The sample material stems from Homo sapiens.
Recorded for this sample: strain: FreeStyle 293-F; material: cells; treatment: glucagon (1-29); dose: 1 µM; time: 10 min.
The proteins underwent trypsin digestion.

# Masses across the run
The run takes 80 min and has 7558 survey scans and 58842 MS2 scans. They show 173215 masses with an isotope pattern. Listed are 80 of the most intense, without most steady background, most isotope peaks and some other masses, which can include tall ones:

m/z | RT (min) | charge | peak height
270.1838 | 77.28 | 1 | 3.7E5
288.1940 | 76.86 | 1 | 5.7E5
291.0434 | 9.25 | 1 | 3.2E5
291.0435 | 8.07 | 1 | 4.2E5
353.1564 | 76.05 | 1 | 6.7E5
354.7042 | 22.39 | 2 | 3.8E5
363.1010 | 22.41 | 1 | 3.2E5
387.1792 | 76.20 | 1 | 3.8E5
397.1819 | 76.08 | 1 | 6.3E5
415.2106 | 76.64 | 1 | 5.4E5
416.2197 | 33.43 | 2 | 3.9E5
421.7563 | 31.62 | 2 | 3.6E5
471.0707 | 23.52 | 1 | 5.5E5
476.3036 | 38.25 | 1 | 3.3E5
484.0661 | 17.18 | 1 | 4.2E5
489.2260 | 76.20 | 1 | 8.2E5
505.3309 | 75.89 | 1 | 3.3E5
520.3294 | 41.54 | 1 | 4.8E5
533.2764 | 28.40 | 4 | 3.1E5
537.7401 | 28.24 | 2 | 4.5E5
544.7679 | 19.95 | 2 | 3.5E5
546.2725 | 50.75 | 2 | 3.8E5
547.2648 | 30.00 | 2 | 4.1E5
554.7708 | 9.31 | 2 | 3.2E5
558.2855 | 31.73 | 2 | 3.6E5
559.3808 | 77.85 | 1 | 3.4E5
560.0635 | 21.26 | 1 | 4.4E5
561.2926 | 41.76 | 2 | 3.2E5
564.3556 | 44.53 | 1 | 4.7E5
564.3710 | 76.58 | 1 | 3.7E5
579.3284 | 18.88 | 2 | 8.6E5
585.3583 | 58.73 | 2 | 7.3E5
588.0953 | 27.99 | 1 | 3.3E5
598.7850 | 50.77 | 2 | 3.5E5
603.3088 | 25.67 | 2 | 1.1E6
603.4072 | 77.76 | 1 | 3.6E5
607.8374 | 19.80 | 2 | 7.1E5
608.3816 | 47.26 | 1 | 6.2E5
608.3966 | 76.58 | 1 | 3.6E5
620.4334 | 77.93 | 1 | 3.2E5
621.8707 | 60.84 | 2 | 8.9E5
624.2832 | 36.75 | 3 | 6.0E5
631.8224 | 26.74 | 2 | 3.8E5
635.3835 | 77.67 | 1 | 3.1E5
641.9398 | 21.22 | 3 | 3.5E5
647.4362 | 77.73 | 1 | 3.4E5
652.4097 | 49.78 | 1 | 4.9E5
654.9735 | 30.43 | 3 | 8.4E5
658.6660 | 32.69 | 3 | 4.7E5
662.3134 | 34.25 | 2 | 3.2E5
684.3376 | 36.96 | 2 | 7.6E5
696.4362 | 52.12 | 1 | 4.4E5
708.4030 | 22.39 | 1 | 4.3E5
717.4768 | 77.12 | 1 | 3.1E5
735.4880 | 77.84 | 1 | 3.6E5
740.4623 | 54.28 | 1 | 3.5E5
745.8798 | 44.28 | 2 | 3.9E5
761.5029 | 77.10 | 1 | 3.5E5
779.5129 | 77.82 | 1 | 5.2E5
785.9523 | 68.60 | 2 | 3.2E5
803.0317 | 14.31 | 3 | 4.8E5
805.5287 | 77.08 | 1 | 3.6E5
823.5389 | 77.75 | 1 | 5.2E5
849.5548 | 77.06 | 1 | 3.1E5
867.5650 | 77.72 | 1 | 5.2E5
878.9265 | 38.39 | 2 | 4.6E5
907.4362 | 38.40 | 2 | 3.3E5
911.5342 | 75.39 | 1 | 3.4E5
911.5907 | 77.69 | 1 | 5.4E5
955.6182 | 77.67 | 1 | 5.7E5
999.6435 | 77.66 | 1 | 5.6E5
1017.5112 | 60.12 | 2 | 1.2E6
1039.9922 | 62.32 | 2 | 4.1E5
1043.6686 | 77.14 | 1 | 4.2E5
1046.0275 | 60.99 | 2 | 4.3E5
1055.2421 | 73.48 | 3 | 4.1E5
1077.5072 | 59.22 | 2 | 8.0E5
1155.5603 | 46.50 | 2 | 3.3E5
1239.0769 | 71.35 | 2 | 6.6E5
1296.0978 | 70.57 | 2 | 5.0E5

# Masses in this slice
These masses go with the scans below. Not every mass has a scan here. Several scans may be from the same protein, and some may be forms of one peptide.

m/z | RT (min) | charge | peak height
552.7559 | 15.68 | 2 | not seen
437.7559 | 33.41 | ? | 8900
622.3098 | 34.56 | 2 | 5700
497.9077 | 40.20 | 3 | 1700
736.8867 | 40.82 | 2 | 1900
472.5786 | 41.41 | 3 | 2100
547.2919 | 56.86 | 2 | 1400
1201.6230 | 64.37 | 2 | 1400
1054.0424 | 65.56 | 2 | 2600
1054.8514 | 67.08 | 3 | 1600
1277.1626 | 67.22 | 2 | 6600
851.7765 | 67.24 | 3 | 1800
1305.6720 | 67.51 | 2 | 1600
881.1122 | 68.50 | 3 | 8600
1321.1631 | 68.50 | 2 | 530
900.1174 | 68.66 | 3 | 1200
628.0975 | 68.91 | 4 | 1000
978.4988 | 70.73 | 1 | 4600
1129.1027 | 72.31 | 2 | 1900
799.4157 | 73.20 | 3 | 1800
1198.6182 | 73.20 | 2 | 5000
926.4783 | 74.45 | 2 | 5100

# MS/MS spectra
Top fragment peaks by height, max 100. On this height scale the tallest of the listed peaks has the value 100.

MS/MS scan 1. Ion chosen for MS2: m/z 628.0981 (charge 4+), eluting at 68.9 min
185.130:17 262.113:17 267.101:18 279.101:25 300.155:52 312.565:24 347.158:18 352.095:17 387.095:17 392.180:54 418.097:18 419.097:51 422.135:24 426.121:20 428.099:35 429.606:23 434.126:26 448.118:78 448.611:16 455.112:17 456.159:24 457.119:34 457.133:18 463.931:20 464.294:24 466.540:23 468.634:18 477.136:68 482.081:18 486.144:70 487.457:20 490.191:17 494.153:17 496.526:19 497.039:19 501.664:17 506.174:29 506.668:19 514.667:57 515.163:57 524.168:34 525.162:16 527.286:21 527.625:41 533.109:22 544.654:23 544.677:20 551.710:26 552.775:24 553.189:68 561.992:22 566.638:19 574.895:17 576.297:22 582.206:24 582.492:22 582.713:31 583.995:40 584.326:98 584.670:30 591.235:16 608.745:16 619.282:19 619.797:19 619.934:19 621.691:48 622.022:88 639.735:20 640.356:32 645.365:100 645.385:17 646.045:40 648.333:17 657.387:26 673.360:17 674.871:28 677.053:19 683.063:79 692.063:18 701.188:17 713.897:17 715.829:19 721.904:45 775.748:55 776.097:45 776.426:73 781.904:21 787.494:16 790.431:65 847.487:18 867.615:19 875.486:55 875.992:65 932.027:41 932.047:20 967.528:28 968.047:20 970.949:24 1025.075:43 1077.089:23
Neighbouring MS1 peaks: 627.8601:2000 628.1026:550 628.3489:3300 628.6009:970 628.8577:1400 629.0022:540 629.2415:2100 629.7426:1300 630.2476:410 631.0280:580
Fragment matches: [(185.130, "b2+"), (300.155, "b3+"), (392.180, "int(LDY)"), (527.286, "y13+++"), (576.297, "b5+"), (583.995, "y15+++"), (621.691, "y16+++"), (622.022, "y16+++ isotope"), (645.365, "y17+++"), (657.387, "y11++"), (683.063, "y18+++"), (721.904, "y12++"), (775.748, "y20+++"), (790.431, "y13++"), (875.486, "y15++"), (875.992, "y15++ isotope"), (932.027, "y16++")]
Proposed peptides:
#1 ALDYLAIGIHELAAISERRIER [90%]
Protein: Histidine ammonia-lyase (HAL, P42357)

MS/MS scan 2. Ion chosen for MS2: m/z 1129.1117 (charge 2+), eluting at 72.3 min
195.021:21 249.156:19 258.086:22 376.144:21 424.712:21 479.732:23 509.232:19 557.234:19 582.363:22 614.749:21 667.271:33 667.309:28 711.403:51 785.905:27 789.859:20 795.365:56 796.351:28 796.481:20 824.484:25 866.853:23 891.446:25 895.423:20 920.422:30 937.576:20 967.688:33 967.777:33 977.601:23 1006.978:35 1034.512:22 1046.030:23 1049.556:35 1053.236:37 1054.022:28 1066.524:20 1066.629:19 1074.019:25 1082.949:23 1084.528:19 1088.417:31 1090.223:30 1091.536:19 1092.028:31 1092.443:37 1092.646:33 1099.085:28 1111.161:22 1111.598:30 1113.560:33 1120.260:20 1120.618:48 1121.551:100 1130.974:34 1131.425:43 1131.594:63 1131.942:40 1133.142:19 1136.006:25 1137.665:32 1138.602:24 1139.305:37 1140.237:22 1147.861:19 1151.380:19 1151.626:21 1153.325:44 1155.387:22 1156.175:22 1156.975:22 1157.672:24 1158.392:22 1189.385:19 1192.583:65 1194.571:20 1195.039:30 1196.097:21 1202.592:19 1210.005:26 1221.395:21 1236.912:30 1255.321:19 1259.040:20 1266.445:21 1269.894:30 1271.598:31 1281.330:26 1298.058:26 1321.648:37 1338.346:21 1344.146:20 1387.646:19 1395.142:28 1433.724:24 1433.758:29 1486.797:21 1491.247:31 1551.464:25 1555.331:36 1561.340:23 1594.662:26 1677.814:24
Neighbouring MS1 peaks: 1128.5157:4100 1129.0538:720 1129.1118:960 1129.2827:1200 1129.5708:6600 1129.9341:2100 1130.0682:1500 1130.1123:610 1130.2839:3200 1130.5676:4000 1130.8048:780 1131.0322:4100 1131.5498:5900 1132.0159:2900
Fragment matches: [(582.363, "b5+"), (667.309, "y5+"), (711.403, "b6+"), (795.365, "y6+"), (824.484, "b7+"), (937.576, "b8+"), (1120.618, "p-NH3++"), (1121.551, "y10+"), (1192.583, "y11+"), (1433.724, "y13+")]
Proposed peptides:
#1 QQVLLELLQAGGIVQFEESR [90%]
Protein: Vacuolar protein sorting-associated protein 8 homolog (VPS8, Q8N3P4)

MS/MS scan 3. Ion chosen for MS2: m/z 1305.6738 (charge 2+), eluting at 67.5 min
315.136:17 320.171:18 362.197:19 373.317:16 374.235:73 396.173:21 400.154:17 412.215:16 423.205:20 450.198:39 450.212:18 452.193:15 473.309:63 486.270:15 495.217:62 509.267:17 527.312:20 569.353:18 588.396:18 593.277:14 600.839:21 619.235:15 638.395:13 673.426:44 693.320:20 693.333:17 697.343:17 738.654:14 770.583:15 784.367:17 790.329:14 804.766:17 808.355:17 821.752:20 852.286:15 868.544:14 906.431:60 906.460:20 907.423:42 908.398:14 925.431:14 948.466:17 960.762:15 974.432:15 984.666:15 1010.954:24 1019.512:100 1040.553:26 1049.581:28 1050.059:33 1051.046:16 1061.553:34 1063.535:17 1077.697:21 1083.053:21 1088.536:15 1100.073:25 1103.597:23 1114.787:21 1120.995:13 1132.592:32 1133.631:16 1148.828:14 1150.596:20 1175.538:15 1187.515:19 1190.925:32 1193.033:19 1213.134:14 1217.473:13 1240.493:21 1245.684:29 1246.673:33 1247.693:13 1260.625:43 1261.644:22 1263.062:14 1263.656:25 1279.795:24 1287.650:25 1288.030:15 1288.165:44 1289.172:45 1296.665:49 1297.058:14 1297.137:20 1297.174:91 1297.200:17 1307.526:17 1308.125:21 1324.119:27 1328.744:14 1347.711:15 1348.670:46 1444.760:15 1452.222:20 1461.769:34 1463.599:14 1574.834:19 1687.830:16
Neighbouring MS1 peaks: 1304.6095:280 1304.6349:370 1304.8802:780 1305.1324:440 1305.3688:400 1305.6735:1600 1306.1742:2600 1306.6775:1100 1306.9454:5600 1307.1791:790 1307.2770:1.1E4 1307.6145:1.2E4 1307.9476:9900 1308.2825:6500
Fragment matches: [(374.235, "y3+"), (412.215, "int(PTNV)"), (473.309, "y4+"), (495.217, "b4-H2O+"), (569.353, "y5-NH3+"), (673.426, "y6+"), (693.320, "b6-H2O+"), (808.355, "b7-NH3+"), (906.431, "b8-H2O+"), (907.423, "b8-NH3+"), (1019.512, "b9-H2O+"), (1040.553, "y19-H2O++"), (1049.581, "y19++"), (1100.073, "y20++"), (1132.592, "b10-H2O+"), (1150.596, "b10+"), (1245.684, "b11-H2O+"), (1246.673, "b11-NH3+"), (1260.625, "y11+"), (1296.665, "p-H2O++"), (1297.174, "p-NH3++"), (1461.769, "b13-H2O+")]
Proposed peptides:
#1 [+57.0215]-EPQTPTNVIILSEAEEESLVLNK [25%]
Protein: Nuclear pore complex protein Nup88 (NUP88, Q99567), if the peptide is right

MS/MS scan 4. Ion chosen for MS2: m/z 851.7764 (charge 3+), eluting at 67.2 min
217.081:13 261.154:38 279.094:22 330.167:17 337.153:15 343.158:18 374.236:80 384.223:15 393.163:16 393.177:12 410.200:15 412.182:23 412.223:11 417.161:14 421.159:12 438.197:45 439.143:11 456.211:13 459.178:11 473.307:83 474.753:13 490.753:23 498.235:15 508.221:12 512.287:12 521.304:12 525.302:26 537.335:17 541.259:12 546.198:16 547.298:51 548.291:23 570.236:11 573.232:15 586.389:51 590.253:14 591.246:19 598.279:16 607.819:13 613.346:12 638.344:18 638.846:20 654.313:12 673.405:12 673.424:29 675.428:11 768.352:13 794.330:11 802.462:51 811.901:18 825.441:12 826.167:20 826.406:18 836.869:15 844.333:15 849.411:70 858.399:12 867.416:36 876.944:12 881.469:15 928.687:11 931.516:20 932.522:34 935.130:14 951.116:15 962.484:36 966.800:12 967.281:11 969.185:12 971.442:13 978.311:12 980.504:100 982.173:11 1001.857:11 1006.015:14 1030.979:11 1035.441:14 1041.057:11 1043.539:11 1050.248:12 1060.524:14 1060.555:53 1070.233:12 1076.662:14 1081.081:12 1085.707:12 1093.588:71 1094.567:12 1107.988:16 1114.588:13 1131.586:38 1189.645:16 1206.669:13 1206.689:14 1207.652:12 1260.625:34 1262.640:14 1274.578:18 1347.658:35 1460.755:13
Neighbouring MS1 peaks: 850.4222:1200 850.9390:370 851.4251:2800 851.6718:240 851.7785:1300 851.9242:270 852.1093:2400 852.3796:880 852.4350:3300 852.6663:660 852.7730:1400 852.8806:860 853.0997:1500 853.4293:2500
Fragment matches: [(217.081, "int(SE)"), (261.154, "y2+"), (330.167, "int(LSE)"), (337.153, "b3-H2O+"), (374.236, "y3+"), (417.161, "int(SEAE)"), (438.197, "b4-H2O+"), (456.211, "b4+"), (473.307, "y4+"), (525.302, "int(PTNVI)"), (586.389, "y5+"), (654.313, "b6+"), (673.424, "y6+"), (768.352, "b7+"), (802.462, "y7+"), (849.411, "b8-H2O+"), (867.416, "b8+"), (931.516, "y8+"), (962.484, "b9-H2O+"), (980.504, "b9+"), (1041.057, "y19-NH3++"), (1043.539, "y9-NH3+"), (1060.555, "y9+"), (1093.588, "b10+"), (1131.586, "y10+"), (1189.645, "b11-NH3+"), (1206.669, "b11+"), (1260.625, "y11+"), (1347.658, "y12+"), (1460.755, "y13+")]
Proposed peptides:
#1 EPQTPTNVIILSEAEEESLVLNK [99%]
Protein: Nuclear pore complex protein Nup88 (NUP88, Q99567)

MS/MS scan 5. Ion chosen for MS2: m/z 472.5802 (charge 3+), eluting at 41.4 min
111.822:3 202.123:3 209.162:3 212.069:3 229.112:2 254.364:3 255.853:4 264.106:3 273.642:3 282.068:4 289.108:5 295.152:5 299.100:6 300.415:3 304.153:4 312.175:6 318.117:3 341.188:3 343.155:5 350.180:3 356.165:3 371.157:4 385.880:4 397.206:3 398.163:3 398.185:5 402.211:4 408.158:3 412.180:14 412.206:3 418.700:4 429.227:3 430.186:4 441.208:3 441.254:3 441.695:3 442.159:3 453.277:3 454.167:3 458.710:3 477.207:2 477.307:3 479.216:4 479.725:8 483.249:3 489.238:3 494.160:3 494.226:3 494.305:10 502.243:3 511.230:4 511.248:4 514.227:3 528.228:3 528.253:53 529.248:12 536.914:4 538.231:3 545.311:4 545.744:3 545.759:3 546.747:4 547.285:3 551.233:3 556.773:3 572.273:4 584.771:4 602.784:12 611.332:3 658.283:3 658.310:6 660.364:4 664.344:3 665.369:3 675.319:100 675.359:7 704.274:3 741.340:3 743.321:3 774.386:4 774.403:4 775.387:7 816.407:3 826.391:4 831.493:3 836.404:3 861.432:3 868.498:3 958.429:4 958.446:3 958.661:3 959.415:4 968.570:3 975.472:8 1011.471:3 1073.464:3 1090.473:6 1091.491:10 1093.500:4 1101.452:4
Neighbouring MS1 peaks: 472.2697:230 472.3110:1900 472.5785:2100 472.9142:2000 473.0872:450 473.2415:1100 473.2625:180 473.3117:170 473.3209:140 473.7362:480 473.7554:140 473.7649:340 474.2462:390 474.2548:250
Fragment matches: [(295.152, "y2-NH3+"), (312.175, "y2+"), (479.725, "y8-NH3++"), (511.230, "y4-NH3+"), (528.253, "y4+"), (545.744, "y9++"), (658.283, "y5-NH3+"), (675.319, "y5+"), (774.386, "y6+"), (861.432, "y7+"), (958.429, "y8-NH3+"), (975.472, "y8+"), (1073.464, "y9-NH3+"), (1090.473, "y9+")]
Proposed peptides:
#1 IVLDNSVFSEHR [99%]
Protein: Clathrin heavy chain 1 (CLTC, Q00610) (or a close relative)

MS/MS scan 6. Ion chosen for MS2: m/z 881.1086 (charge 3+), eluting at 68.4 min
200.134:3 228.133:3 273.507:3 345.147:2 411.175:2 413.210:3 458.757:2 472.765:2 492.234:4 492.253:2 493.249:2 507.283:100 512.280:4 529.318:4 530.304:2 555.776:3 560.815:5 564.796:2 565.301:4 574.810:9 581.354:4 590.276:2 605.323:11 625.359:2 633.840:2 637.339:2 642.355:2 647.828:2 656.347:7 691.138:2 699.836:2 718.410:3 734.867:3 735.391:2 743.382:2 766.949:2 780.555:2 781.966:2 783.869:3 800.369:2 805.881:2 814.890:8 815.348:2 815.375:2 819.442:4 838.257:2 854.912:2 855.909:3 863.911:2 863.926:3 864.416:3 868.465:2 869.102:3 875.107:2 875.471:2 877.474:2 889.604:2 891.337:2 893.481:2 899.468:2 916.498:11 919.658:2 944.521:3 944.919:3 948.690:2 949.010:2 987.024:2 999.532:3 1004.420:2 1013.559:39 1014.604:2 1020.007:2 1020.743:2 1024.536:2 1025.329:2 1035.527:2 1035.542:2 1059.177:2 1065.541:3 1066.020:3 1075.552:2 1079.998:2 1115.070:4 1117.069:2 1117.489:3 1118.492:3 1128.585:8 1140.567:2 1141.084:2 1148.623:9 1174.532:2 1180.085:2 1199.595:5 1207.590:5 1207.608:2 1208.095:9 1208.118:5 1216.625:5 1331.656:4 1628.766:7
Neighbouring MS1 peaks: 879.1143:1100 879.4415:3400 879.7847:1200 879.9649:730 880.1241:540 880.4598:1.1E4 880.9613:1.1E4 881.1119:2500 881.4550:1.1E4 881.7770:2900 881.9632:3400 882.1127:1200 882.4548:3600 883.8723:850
Fragment matches: [(228.133, "b2+"), (413.210, "b4+"), (458.757, "y8++"), (492.234, "y4+"), (507.283, "y9++"), (512.280, "b5+"), (564.796, "y10++"), (574.810, "b10++"), (605.323, "y5+"), (625.359, "b6+"), (647.828, "b11-NH3++"), (656.347, "b11++"), (718.410, "y6+"), (805.881, "b14-H2O++"), (814.890, "b14++"), (819.442, "y7+"), (854.912, "b15-NH3++"), (875.107, "p-H2O+++"), (899.468, "y8-NH3+"), (916.498, "y8+"), (1013.559, "y9+"), (1035.542, "b9+"), (1065.541, "y18++"), (1075.552, "b19++"), (1115.070, "y19++"), (1128.585, "y10+"), (1148.623, "b10+"), (1207.608, "y21++"), (1208.118, "y21++ isotope"), (1628.766, "b14+")]
Proposed peptides:
#1 NLGQVLLHC[+57.0215]LYDSDPPTLLETSR [99%]
Protein: Protein SAAL1 (SAAL1, Q96ER3)

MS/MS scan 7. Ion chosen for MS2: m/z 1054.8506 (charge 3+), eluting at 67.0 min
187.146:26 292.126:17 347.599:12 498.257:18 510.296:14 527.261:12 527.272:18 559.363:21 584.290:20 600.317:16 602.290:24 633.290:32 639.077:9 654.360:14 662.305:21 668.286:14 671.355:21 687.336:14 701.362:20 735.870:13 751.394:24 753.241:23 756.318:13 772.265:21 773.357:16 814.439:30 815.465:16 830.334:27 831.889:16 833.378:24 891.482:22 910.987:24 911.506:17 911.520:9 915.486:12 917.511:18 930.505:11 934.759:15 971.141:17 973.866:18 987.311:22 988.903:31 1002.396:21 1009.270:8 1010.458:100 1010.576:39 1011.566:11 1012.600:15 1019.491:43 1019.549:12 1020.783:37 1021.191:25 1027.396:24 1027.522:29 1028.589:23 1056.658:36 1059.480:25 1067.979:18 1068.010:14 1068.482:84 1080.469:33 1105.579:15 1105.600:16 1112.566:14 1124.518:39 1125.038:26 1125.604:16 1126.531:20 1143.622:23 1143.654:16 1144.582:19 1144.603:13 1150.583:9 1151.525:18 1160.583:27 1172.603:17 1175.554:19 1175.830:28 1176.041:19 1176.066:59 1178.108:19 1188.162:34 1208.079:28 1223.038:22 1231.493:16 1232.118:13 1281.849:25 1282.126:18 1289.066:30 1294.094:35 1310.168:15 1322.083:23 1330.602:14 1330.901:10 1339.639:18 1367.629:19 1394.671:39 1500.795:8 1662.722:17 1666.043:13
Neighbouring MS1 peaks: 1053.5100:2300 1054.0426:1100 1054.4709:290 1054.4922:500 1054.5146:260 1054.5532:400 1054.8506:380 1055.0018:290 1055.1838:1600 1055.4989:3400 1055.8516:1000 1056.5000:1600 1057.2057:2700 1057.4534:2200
Fragment matches: [(187.146, "a2+"), (527.261, "b5-H2O+"), (584.290, "b6-H2O+"), (602.290, "b6+"), (701.362, "b7+"), (814.439, "b8+"), (831.889, "y15++"), (915.486, "b9+"), (1010.458, "y18++"), (1010.576, "b10-H2O+"), (1028.589, "b10+"), (1059.480, "y19-NH3++"), (1067.979, "y19++"), (1105.579, "y10+"), (1124.518, "y20++"), (1125.604, "b11-H2O+"), (1143.622, "b11+"), (1394.671, "y26++"), (1500.795, "b14+")]
Proposed peptides:
#1 TLC[+57.0215]VAGVLTIDPPYGPENC[+57.0215]SSSNEIILSR [90%]
Protein: Gem-associated protein 6 (GEMIN6, Q8WXD5)

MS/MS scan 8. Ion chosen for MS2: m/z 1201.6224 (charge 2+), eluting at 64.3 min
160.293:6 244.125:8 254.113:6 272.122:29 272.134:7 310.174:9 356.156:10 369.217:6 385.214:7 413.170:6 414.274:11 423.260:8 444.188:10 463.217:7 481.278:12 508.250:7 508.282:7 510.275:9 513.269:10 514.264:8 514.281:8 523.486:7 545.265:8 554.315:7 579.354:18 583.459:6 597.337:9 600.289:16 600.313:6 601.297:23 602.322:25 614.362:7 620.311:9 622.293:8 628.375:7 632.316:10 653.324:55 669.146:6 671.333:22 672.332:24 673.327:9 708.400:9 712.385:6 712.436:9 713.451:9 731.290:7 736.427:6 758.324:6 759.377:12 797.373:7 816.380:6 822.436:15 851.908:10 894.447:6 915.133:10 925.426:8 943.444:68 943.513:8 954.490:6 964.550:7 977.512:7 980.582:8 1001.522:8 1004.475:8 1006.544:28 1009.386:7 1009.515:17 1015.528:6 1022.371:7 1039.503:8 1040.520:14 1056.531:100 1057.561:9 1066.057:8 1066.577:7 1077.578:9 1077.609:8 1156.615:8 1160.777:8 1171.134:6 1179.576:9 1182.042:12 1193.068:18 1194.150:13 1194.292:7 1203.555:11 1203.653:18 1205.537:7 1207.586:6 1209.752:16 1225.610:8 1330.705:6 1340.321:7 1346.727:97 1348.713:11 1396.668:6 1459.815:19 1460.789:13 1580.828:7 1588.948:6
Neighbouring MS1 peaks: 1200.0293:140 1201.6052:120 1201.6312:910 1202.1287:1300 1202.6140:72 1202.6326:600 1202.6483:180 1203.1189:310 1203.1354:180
Fragment matches: [(244.125, "a2+"), (254.113, "b2-H2O+"), (272.122, "b2+"), (310.174, "y2+"), (385.214, "b3+"), (423.260, "y3+"), (513.269, "b4+"), (579.354, "y5+"), (600.289, "b5+"), (653.324, "b6-H2O+"), (671.333, "b6+"), (708.400, "y6+"), (797.373, "b8-H2O+"), (822.436, "y7+"), (925.426, "b9-H2O+"), (943.444, "b9+"), (1006.544, "y9+"), (1009.515, "y20++"), (1039.503, "b10-NH3+"), (1056.531, "b10+"), (1057.561, "y21-NH3++"), (1066.057, "y21++"), (1077.609, "y10+"), (1207.586, "b12-NH3+"), (1346.727, "y13+"), (1459.815, "y14+"), (1580.828, "b16+")]
Proposed peptides:
#1 [+57.0215]-DVLQSASGQLPATAALNEVGIYK [70%]
Protein: RAD50-interacting protein 1 (RINT1, Q6NUQ1), if the peptide is right

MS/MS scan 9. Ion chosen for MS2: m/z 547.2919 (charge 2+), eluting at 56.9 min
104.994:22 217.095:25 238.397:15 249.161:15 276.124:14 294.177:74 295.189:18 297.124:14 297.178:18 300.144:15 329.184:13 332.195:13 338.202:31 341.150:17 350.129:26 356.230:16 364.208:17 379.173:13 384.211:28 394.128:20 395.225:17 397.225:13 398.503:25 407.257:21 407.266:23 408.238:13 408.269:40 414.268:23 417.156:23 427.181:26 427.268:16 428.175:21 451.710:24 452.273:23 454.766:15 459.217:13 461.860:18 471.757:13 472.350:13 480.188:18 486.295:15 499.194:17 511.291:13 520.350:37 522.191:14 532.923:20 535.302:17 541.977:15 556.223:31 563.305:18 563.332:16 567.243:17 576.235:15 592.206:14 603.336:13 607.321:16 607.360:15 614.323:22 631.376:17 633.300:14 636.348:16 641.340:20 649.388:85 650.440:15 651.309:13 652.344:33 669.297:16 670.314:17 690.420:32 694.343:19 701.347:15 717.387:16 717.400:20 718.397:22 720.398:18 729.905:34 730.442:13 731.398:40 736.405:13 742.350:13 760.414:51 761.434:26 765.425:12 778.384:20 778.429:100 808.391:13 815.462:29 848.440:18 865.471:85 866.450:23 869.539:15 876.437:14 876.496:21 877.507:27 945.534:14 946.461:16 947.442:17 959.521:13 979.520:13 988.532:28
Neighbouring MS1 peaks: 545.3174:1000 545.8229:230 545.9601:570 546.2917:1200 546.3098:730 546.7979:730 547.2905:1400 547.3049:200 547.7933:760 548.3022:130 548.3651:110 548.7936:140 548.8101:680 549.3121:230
Fragment matches: [(294.177, "y2+"), (407.266, "y3+"), (427.181, "b4-H2O+"), (520.350, "y4+"), (556.223, "b5-H2O+"), (631.376, "y5-H2O+"), (649.388, "y5+"), (669.297, "b6-H2O+"), (760.414, "y6-H2O+"), (778.429, "y6+"), (877.507, "y7+")]
Proposed peptides:
#1 ESVEELLFK [99%]
Protein: Cytoplasmic dynein 2 heavy chain 1 (DYNC2H1, Q8NCM8)

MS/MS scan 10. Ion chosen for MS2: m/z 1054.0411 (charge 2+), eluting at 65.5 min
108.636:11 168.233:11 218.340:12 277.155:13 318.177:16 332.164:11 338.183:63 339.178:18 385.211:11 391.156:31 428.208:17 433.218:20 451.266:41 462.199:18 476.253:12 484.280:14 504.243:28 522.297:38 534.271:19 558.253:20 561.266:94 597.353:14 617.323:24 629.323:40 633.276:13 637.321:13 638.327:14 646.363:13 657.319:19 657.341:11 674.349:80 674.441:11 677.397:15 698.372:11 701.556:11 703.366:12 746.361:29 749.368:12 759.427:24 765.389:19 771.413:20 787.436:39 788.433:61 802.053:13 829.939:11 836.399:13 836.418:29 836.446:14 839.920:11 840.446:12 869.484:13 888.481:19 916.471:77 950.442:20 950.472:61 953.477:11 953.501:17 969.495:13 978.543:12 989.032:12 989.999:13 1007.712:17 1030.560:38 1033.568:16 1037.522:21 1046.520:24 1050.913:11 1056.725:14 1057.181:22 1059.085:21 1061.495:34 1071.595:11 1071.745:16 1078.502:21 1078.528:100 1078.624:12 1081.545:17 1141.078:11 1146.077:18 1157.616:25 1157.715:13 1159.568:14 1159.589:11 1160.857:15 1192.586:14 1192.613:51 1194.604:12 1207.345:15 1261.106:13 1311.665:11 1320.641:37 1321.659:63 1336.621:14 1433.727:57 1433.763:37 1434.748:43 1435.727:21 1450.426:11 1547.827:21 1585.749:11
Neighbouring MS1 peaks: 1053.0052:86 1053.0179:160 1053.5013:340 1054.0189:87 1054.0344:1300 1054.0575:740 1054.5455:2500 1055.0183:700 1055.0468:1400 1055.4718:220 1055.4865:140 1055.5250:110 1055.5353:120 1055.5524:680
Fragment matches: [(318.177, "b3+"), (338.183, "y2+"), (451.266, "y3+"), (504.243, "int(FDQI)"), (522.297, "y4+"), (561.266, "b5+"), (637.321, "y5+"), (657.319, "b6-NH3+"), (674.349, "b6+"), (765.389, "y6+"), (787.436, "b7+"), (836.418, "y7+"), (888.481, "a8+"), (916.471, "b8+"), (950.472, "y8+"), (1061.495, "y9-NH3+"), (1078.528, "y9+"), (1157.616, "b10+"), (1320.641, "y11+"), (1433.727, "y12+")]
Proposed peptides:
#1 AVFDQIIELQNAQDAIYR [99%]
Protein: Gamma-tubulin complex component 3 (TUBGCP3, Q96CW5)

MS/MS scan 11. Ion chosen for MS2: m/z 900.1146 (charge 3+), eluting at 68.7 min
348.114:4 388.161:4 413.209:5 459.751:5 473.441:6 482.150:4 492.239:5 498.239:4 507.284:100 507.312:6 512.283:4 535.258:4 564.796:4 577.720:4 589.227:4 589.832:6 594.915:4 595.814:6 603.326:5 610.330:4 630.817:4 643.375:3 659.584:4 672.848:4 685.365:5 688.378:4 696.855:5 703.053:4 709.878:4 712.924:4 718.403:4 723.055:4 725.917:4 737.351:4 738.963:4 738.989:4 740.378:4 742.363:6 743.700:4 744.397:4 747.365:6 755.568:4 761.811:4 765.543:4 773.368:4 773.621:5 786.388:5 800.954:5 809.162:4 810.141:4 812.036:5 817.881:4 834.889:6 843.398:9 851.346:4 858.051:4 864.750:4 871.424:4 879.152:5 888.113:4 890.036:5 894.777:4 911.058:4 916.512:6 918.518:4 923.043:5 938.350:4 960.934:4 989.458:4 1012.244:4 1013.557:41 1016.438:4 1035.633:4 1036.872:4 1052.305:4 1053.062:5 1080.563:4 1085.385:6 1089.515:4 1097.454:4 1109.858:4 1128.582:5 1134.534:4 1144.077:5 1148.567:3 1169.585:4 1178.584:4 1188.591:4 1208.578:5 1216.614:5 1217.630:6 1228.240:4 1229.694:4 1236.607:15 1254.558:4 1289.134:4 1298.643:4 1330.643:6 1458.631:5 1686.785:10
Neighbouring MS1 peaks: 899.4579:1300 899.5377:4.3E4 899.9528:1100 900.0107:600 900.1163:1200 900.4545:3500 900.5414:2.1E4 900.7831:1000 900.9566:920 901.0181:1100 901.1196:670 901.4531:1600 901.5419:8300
Fragment matches: [(413.209, "b4+"), (492.239, "y4+"), (507.284, "y9++"), (512.283, "b5+"), (564.796, "y10++"), (603.326, "b10++"), (718.403, "y6+"), (742.363, "b12++"), (747.365, "y13++"), (834.889, "b14-NH3++"), (843.398, "b14++"), (916.512, "y8+"), (1013.557, "y9+"), (1128.582, "y10+"), (1330.643, "y12+")]
Proposed peptides:
#1 NLGQVLLH[+57.0215]C[+57.0215]LYDSDPPTLLETSR [35%]
Protein: Protein SAAL1 (SAAL1, Q96ER3), if the peptide is right

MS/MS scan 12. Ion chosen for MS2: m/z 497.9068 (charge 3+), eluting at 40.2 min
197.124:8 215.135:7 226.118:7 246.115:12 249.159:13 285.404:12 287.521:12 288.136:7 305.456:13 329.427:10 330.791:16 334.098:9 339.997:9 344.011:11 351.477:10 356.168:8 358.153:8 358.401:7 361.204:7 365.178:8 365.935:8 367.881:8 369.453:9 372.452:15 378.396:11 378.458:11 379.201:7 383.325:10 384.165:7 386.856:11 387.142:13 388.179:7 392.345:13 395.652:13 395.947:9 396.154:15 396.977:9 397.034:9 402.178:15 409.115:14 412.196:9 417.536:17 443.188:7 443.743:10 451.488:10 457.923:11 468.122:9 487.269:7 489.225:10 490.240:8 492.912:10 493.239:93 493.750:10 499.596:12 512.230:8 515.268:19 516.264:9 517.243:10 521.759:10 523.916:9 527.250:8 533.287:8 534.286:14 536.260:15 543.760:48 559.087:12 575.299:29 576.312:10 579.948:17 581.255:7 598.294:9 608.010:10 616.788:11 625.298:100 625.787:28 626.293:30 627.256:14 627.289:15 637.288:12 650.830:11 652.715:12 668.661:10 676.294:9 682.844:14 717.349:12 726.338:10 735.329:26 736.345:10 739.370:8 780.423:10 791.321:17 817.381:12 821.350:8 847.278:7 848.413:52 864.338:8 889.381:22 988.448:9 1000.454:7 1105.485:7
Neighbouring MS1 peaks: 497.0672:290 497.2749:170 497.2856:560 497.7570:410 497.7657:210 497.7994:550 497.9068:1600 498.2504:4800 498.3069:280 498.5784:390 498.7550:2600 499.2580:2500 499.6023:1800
Fragment matches: [(215.135, "a2+"), (361.204, "y3+"), (379.201, "b6++"), (388.179, "b3-H2O+"), (489.225, "b4-H2O+"), (493.239, "y8++"), (543.760, "y9++"), (575.299, "y5+"), (616.788, "y10-NH3++"), (625.298, "y10++"), (626.293, "b5-H2O+"), (735.329, "y6+"), (739.370, "b6-H2O+"), (848.413, "y7+")]
Proposed peptides:
#1 ELYTHLC[+57.0215]DVVDK [99%]
Protein: Zinc finger ZZ-type and EF-hand domain-containing protein 1 (ZZEF1, O43149)

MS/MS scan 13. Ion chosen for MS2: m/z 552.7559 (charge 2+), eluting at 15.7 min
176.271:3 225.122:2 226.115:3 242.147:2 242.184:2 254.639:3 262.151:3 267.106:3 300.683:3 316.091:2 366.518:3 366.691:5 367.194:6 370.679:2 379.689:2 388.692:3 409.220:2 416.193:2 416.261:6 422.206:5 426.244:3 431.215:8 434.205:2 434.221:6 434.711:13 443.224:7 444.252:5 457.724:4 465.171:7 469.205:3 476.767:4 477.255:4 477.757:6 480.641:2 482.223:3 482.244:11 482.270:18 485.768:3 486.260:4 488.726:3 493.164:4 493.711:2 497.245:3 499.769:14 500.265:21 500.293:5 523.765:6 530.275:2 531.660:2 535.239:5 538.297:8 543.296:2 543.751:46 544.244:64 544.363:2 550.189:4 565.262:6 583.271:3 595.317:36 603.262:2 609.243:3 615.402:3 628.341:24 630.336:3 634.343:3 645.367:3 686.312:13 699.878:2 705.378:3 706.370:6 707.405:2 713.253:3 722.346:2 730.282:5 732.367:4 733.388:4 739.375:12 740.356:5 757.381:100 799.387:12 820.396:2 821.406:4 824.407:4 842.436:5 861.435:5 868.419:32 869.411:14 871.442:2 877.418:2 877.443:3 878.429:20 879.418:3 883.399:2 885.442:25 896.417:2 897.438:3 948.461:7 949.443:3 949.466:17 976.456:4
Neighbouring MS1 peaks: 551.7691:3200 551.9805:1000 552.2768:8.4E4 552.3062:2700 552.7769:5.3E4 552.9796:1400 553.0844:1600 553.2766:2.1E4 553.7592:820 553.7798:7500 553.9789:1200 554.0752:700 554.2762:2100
Fragment matches: [(262.151, "y2+"), (366.691, "y6++"), (422.206, "y7-H2O++"), (431.215, "y7++"), (488.726, "y8++"), (493.164, "b4-NH3+"), (538.297, "y4+"), (543.751, "p-H2O++"), (544.244, "p-NH3++"), (550.189, "b5-NH3+"), (595.317, "y5+"), (713.253, "b6-NH3+"), (730.282, "b6+"), (732.367, "y6+"), (861.435, "y7+"), (976.456, "y8+")]
Proposed peptides:
#1 QDEHGYISR [99%]
Protein: Heat shock protein beta-1 (HSPB1, P04792)
Likely co-fragmented peptide: GPAGDATVASEK, charge 2, m/z 551.77; its peaks: y4+ 434.221, b6+ 469.205, y6+ 634.343, y7+ 705.378, b9+ 740.356, y9+ 877.418, y10+ 948.461

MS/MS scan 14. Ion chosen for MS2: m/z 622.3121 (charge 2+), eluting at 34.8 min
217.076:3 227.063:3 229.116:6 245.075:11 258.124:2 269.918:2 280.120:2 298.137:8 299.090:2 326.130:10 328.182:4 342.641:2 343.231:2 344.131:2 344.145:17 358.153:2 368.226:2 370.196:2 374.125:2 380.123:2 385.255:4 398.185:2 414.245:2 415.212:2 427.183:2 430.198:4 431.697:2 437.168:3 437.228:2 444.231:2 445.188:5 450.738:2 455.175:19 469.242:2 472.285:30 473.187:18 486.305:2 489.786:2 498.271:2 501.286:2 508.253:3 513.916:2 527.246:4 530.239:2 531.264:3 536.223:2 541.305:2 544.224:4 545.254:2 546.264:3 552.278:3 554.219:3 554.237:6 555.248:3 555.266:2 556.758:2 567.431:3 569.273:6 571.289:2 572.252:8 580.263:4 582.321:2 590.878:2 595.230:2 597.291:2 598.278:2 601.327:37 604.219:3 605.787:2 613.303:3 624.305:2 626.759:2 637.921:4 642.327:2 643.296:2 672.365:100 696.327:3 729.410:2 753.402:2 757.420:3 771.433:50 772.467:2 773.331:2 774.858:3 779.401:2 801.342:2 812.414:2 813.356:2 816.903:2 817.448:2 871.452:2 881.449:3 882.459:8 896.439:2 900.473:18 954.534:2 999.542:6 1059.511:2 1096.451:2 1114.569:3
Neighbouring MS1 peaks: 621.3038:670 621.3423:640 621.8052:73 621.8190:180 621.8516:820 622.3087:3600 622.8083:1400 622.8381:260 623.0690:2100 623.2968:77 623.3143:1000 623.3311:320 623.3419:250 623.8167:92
Fragment matches: [(227.063, "b2-H2O+"), (229.116, "int(VE)"), (245.075, "b2+"), (326.130, "b3-H2O+"), (328.182, "int(VEV)"), (344.145, "b3+"), (368.226, "y3-NH3+"), (385.255, "y3+"), (445.188, "a4+"), (450.738, "y8++"), (455.175, "b4-H2O+"), (472.285, "y4+"), (473.187, "b4+"), (554.237, "b5-H2O+"), (572.252, "b5+"), (601.327, "y5+"), (613.303, "p-H2O++"), (643.296, "b6+"), (672.365, "y6+"), (771.433, "y7+"), (882.459, "y8-H2O+"), (900.473, "y8+"), (999.542, "y9+"), (1114.569, "y10+")]
Proposed peptides:
#1 EDVEVAESPLR [99%]
Protein: Nuclear pore complex protein Nup88 (NUP88, Q99567)

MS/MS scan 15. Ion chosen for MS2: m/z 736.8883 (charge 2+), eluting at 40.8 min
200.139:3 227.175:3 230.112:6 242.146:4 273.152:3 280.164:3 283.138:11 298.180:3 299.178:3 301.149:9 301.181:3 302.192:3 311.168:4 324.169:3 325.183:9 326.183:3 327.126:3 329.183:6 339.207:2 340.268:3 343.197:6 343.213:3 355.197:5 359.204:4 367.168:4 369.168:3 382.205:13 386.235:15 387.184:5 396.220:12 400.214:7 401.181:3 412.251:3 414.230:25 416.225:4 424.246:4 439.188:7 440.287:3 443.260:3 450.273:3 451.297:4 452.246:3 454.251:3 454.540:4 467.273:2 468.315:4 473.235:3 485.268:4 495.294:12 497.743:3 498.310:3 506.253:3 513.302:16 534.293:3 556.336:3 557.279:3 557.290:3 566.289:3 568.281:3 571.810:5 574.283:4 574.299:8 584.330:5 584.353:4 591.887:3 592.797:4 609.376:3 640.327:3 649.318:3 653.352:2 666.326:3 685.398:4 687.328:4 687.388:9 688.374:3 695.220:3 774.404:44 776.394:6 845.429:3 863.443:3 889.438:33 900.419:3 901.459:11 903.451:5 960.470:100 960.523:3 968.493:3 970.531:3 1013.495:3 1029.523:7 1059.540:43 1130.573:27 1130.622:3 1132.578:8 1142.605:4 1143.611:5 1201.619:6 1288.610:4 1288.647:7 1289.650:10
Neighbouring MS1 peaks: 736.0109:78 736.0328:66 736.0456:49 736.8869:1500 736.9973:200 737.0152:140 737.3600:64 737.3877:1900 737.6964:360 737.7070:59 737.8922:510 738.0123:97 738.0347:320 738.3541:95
Fragment matches: [(230.112, "int(SAA)"), (311.168, "int(LTN-H2O)"), (325.183, "b4-H2O+"), (329.183, "int(LTN)"), (343.197, "b4+"), (359.204, "y3+"), (387.184, "int(ADSL)"), (396.220, "b5-H2O+"), (414.230, "b5+"), (495.294, "b6-H2O+"), (513.302, "b6+"), (557.279, "y11-NH3++"), (574.299, "y5+"), (584.330, "b7+"), (592.797, "y12-NH3++"), (687.388, "y6+"), (774.404, "y7+"), (889.438, "y8+"), (960.470, "y9+"), (1059.540, "y10+"), (1130.573, "y11+"), (1201.619, "b13+"), (1288.647, "y13+"), (1289.650, "y13+ isotope")]
Proposed peptides:
#1 ALSAAVADSLTNSPR [99%]
Protein: Genetic suppressor element 1 (GSE1, Q14687)

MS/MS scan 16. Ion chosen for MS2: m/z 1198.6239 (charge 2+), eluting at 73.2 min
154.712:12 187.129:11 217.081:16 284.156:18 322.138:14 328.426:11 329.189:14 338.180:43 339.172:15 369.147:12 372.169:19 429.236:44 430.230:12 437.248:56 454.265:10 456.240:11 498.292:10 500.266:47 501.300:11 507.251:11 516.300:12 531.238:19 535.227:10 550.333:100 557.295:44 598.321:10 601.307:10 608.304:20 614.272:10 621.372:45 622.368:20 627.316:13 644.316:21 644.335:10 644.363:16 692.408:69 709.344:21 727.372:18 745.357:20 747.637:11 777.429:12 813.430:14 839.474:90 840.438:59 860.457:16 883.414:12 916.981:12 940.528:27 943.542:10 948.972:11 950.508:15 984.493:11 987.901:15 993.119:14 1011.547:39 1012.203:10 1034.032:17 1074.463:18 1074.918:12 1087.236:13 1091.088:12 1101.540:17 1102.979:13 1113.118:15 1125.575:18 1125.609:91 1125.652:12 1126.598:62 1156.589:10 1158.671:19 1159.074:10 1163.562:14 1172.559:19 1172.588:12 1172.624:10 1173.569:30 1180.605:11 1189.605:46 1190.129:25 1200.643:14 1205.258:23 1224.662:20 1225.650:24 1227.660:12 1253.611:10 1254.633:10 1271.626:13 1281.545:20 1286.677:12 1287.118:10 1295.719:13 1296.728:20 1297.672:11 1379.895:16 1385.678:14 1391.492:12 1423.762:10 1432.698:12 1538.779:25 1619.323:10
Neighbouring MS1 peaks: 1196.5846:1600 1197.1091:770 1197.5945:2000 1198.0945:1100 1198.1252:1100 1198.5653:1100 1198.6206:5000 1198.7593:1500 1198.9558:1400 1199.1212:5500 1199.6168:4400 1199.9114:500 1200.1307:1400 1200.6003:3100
Fragment matches: [(217.081, "b2+"), (338.180, "y2+"), (429.236, "b4+"), (437.248, "y3+"), (500.266, "b5+"), (550.333, "y4+"), (557.295, "b6+"), (621.372, "y5+"), (644.316, "b7+"), (692.408, "y6+"), (727.372, "b8-H2O+"), (839.474, "y7+"), (840.438, "b9-H2O+"), (940.528, "y8+"), (1011.547, "y9+"), (1034.032, "y20++"), (1101.540, "b11+"), (1125.609, "y10+"), (1172.588, "b12+"), (1189.605, "p-H2O++"), (1190.129, "p-NH3++"), (1224.662, "y11+"), (1254.633, "b13-NH3+"), (1271.626, "b13+"), (1295.719, "y12+"), (1296.728, "y12+ isotope"), (1385.678, "b14+"), (1423.762, "y13+"), (1538.779, "y14+")]
Proposed peptides:
#1 TDIVAGSTIDQAVNATFAALVYR [99%]
Protein: Zinc finger ZZ-type and EF-hand domain-containing protein 1 (ZZEF1, O43149)

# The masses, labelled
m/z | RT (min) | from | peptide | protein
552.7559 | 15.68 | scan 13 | QDEHGYISR | HSPB1
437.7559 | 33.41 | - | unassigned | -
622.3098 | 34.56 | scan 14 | EDVEVAESPLR | NUP88
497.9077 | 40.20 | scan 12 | ELYTHLC[+57.0215]DVVDK | ZZEF1
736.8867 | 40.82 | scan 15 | ALSAAVADSLTNSPR | GSE1
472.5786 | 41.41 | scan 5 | IVLDNSVFSEHR | CLTC (or a close relative)
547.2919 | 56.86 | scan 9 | ESVEELLFK | DYNC2H1
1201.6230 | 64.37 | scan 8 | [+57.0215]-DVLQSASGQLPATAALNEVGIYK (uncertain) | RINT1, if the peptide is right
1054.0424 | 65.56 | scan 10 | AVFDQIIELQNAQDAIYR | TUBGCP3
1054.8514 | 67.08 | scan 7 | TLC[+57.0215]VAGVLTIDPPYGPENC[+57.0215]SSSNEIILSR | GEMIN6
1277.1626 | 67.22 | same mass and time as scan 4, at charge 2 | EPQTPTNVIILSEAEEESLVLNK | NUP88
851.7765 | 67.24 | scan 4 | EPQTPTNVIILSEAEEESLVLNK | NUP88
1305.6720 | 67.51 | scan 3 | [+57.0215]-EPQTPTNVIILSEAEEESLVLNK (only a guess) | NUP88, if the peptide is right
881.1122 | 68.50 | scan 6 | NLGQVLLHC[+57.0215]LYDSDPPTLLETSR | SAAL1
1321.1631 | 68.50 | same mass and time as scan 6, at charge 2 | NLGQVLLHC[+57.0215]LYDSDPPTLLETSR | SAAL1
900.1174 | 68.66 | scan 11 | NLGQVLLH[+57.0215]C[+57.0215]LYDSDPPTLLETSR (only a guess) | SAAL1, if the peptide is right
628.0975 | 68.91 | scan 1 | ALDYLAIGIHELAAISERRIER | HAL
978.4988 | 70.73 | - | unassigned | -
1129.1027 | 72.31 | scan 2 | QQVLLELLQAGGIVQFEESR | VPS8
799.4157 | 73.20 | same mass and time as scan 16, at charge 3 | TDIVAGSTIDQAVNATFAALVYR | ZZEF1
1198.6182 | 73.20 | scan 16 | TDIVAGSTIDQAVNATFAALVYR | ZZEF1
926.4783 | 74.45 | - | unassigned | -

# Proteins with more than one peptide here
- Scans 4 and 14: 2 peptides of Nuclear pore complex protein Nup88 (NUP88, Q99567). These scans cover residues 204-226 and 510-520 of its 741 residues. Scan 3 may belong here too.
- Scans 12 and 16: 2 peptides of Zinc finger ZZ-type and EF-hand domain-containing protein 1 (ZZEF1, O43149). These scans cover residues 830-841 and 1325-1347 of its 2961 residues.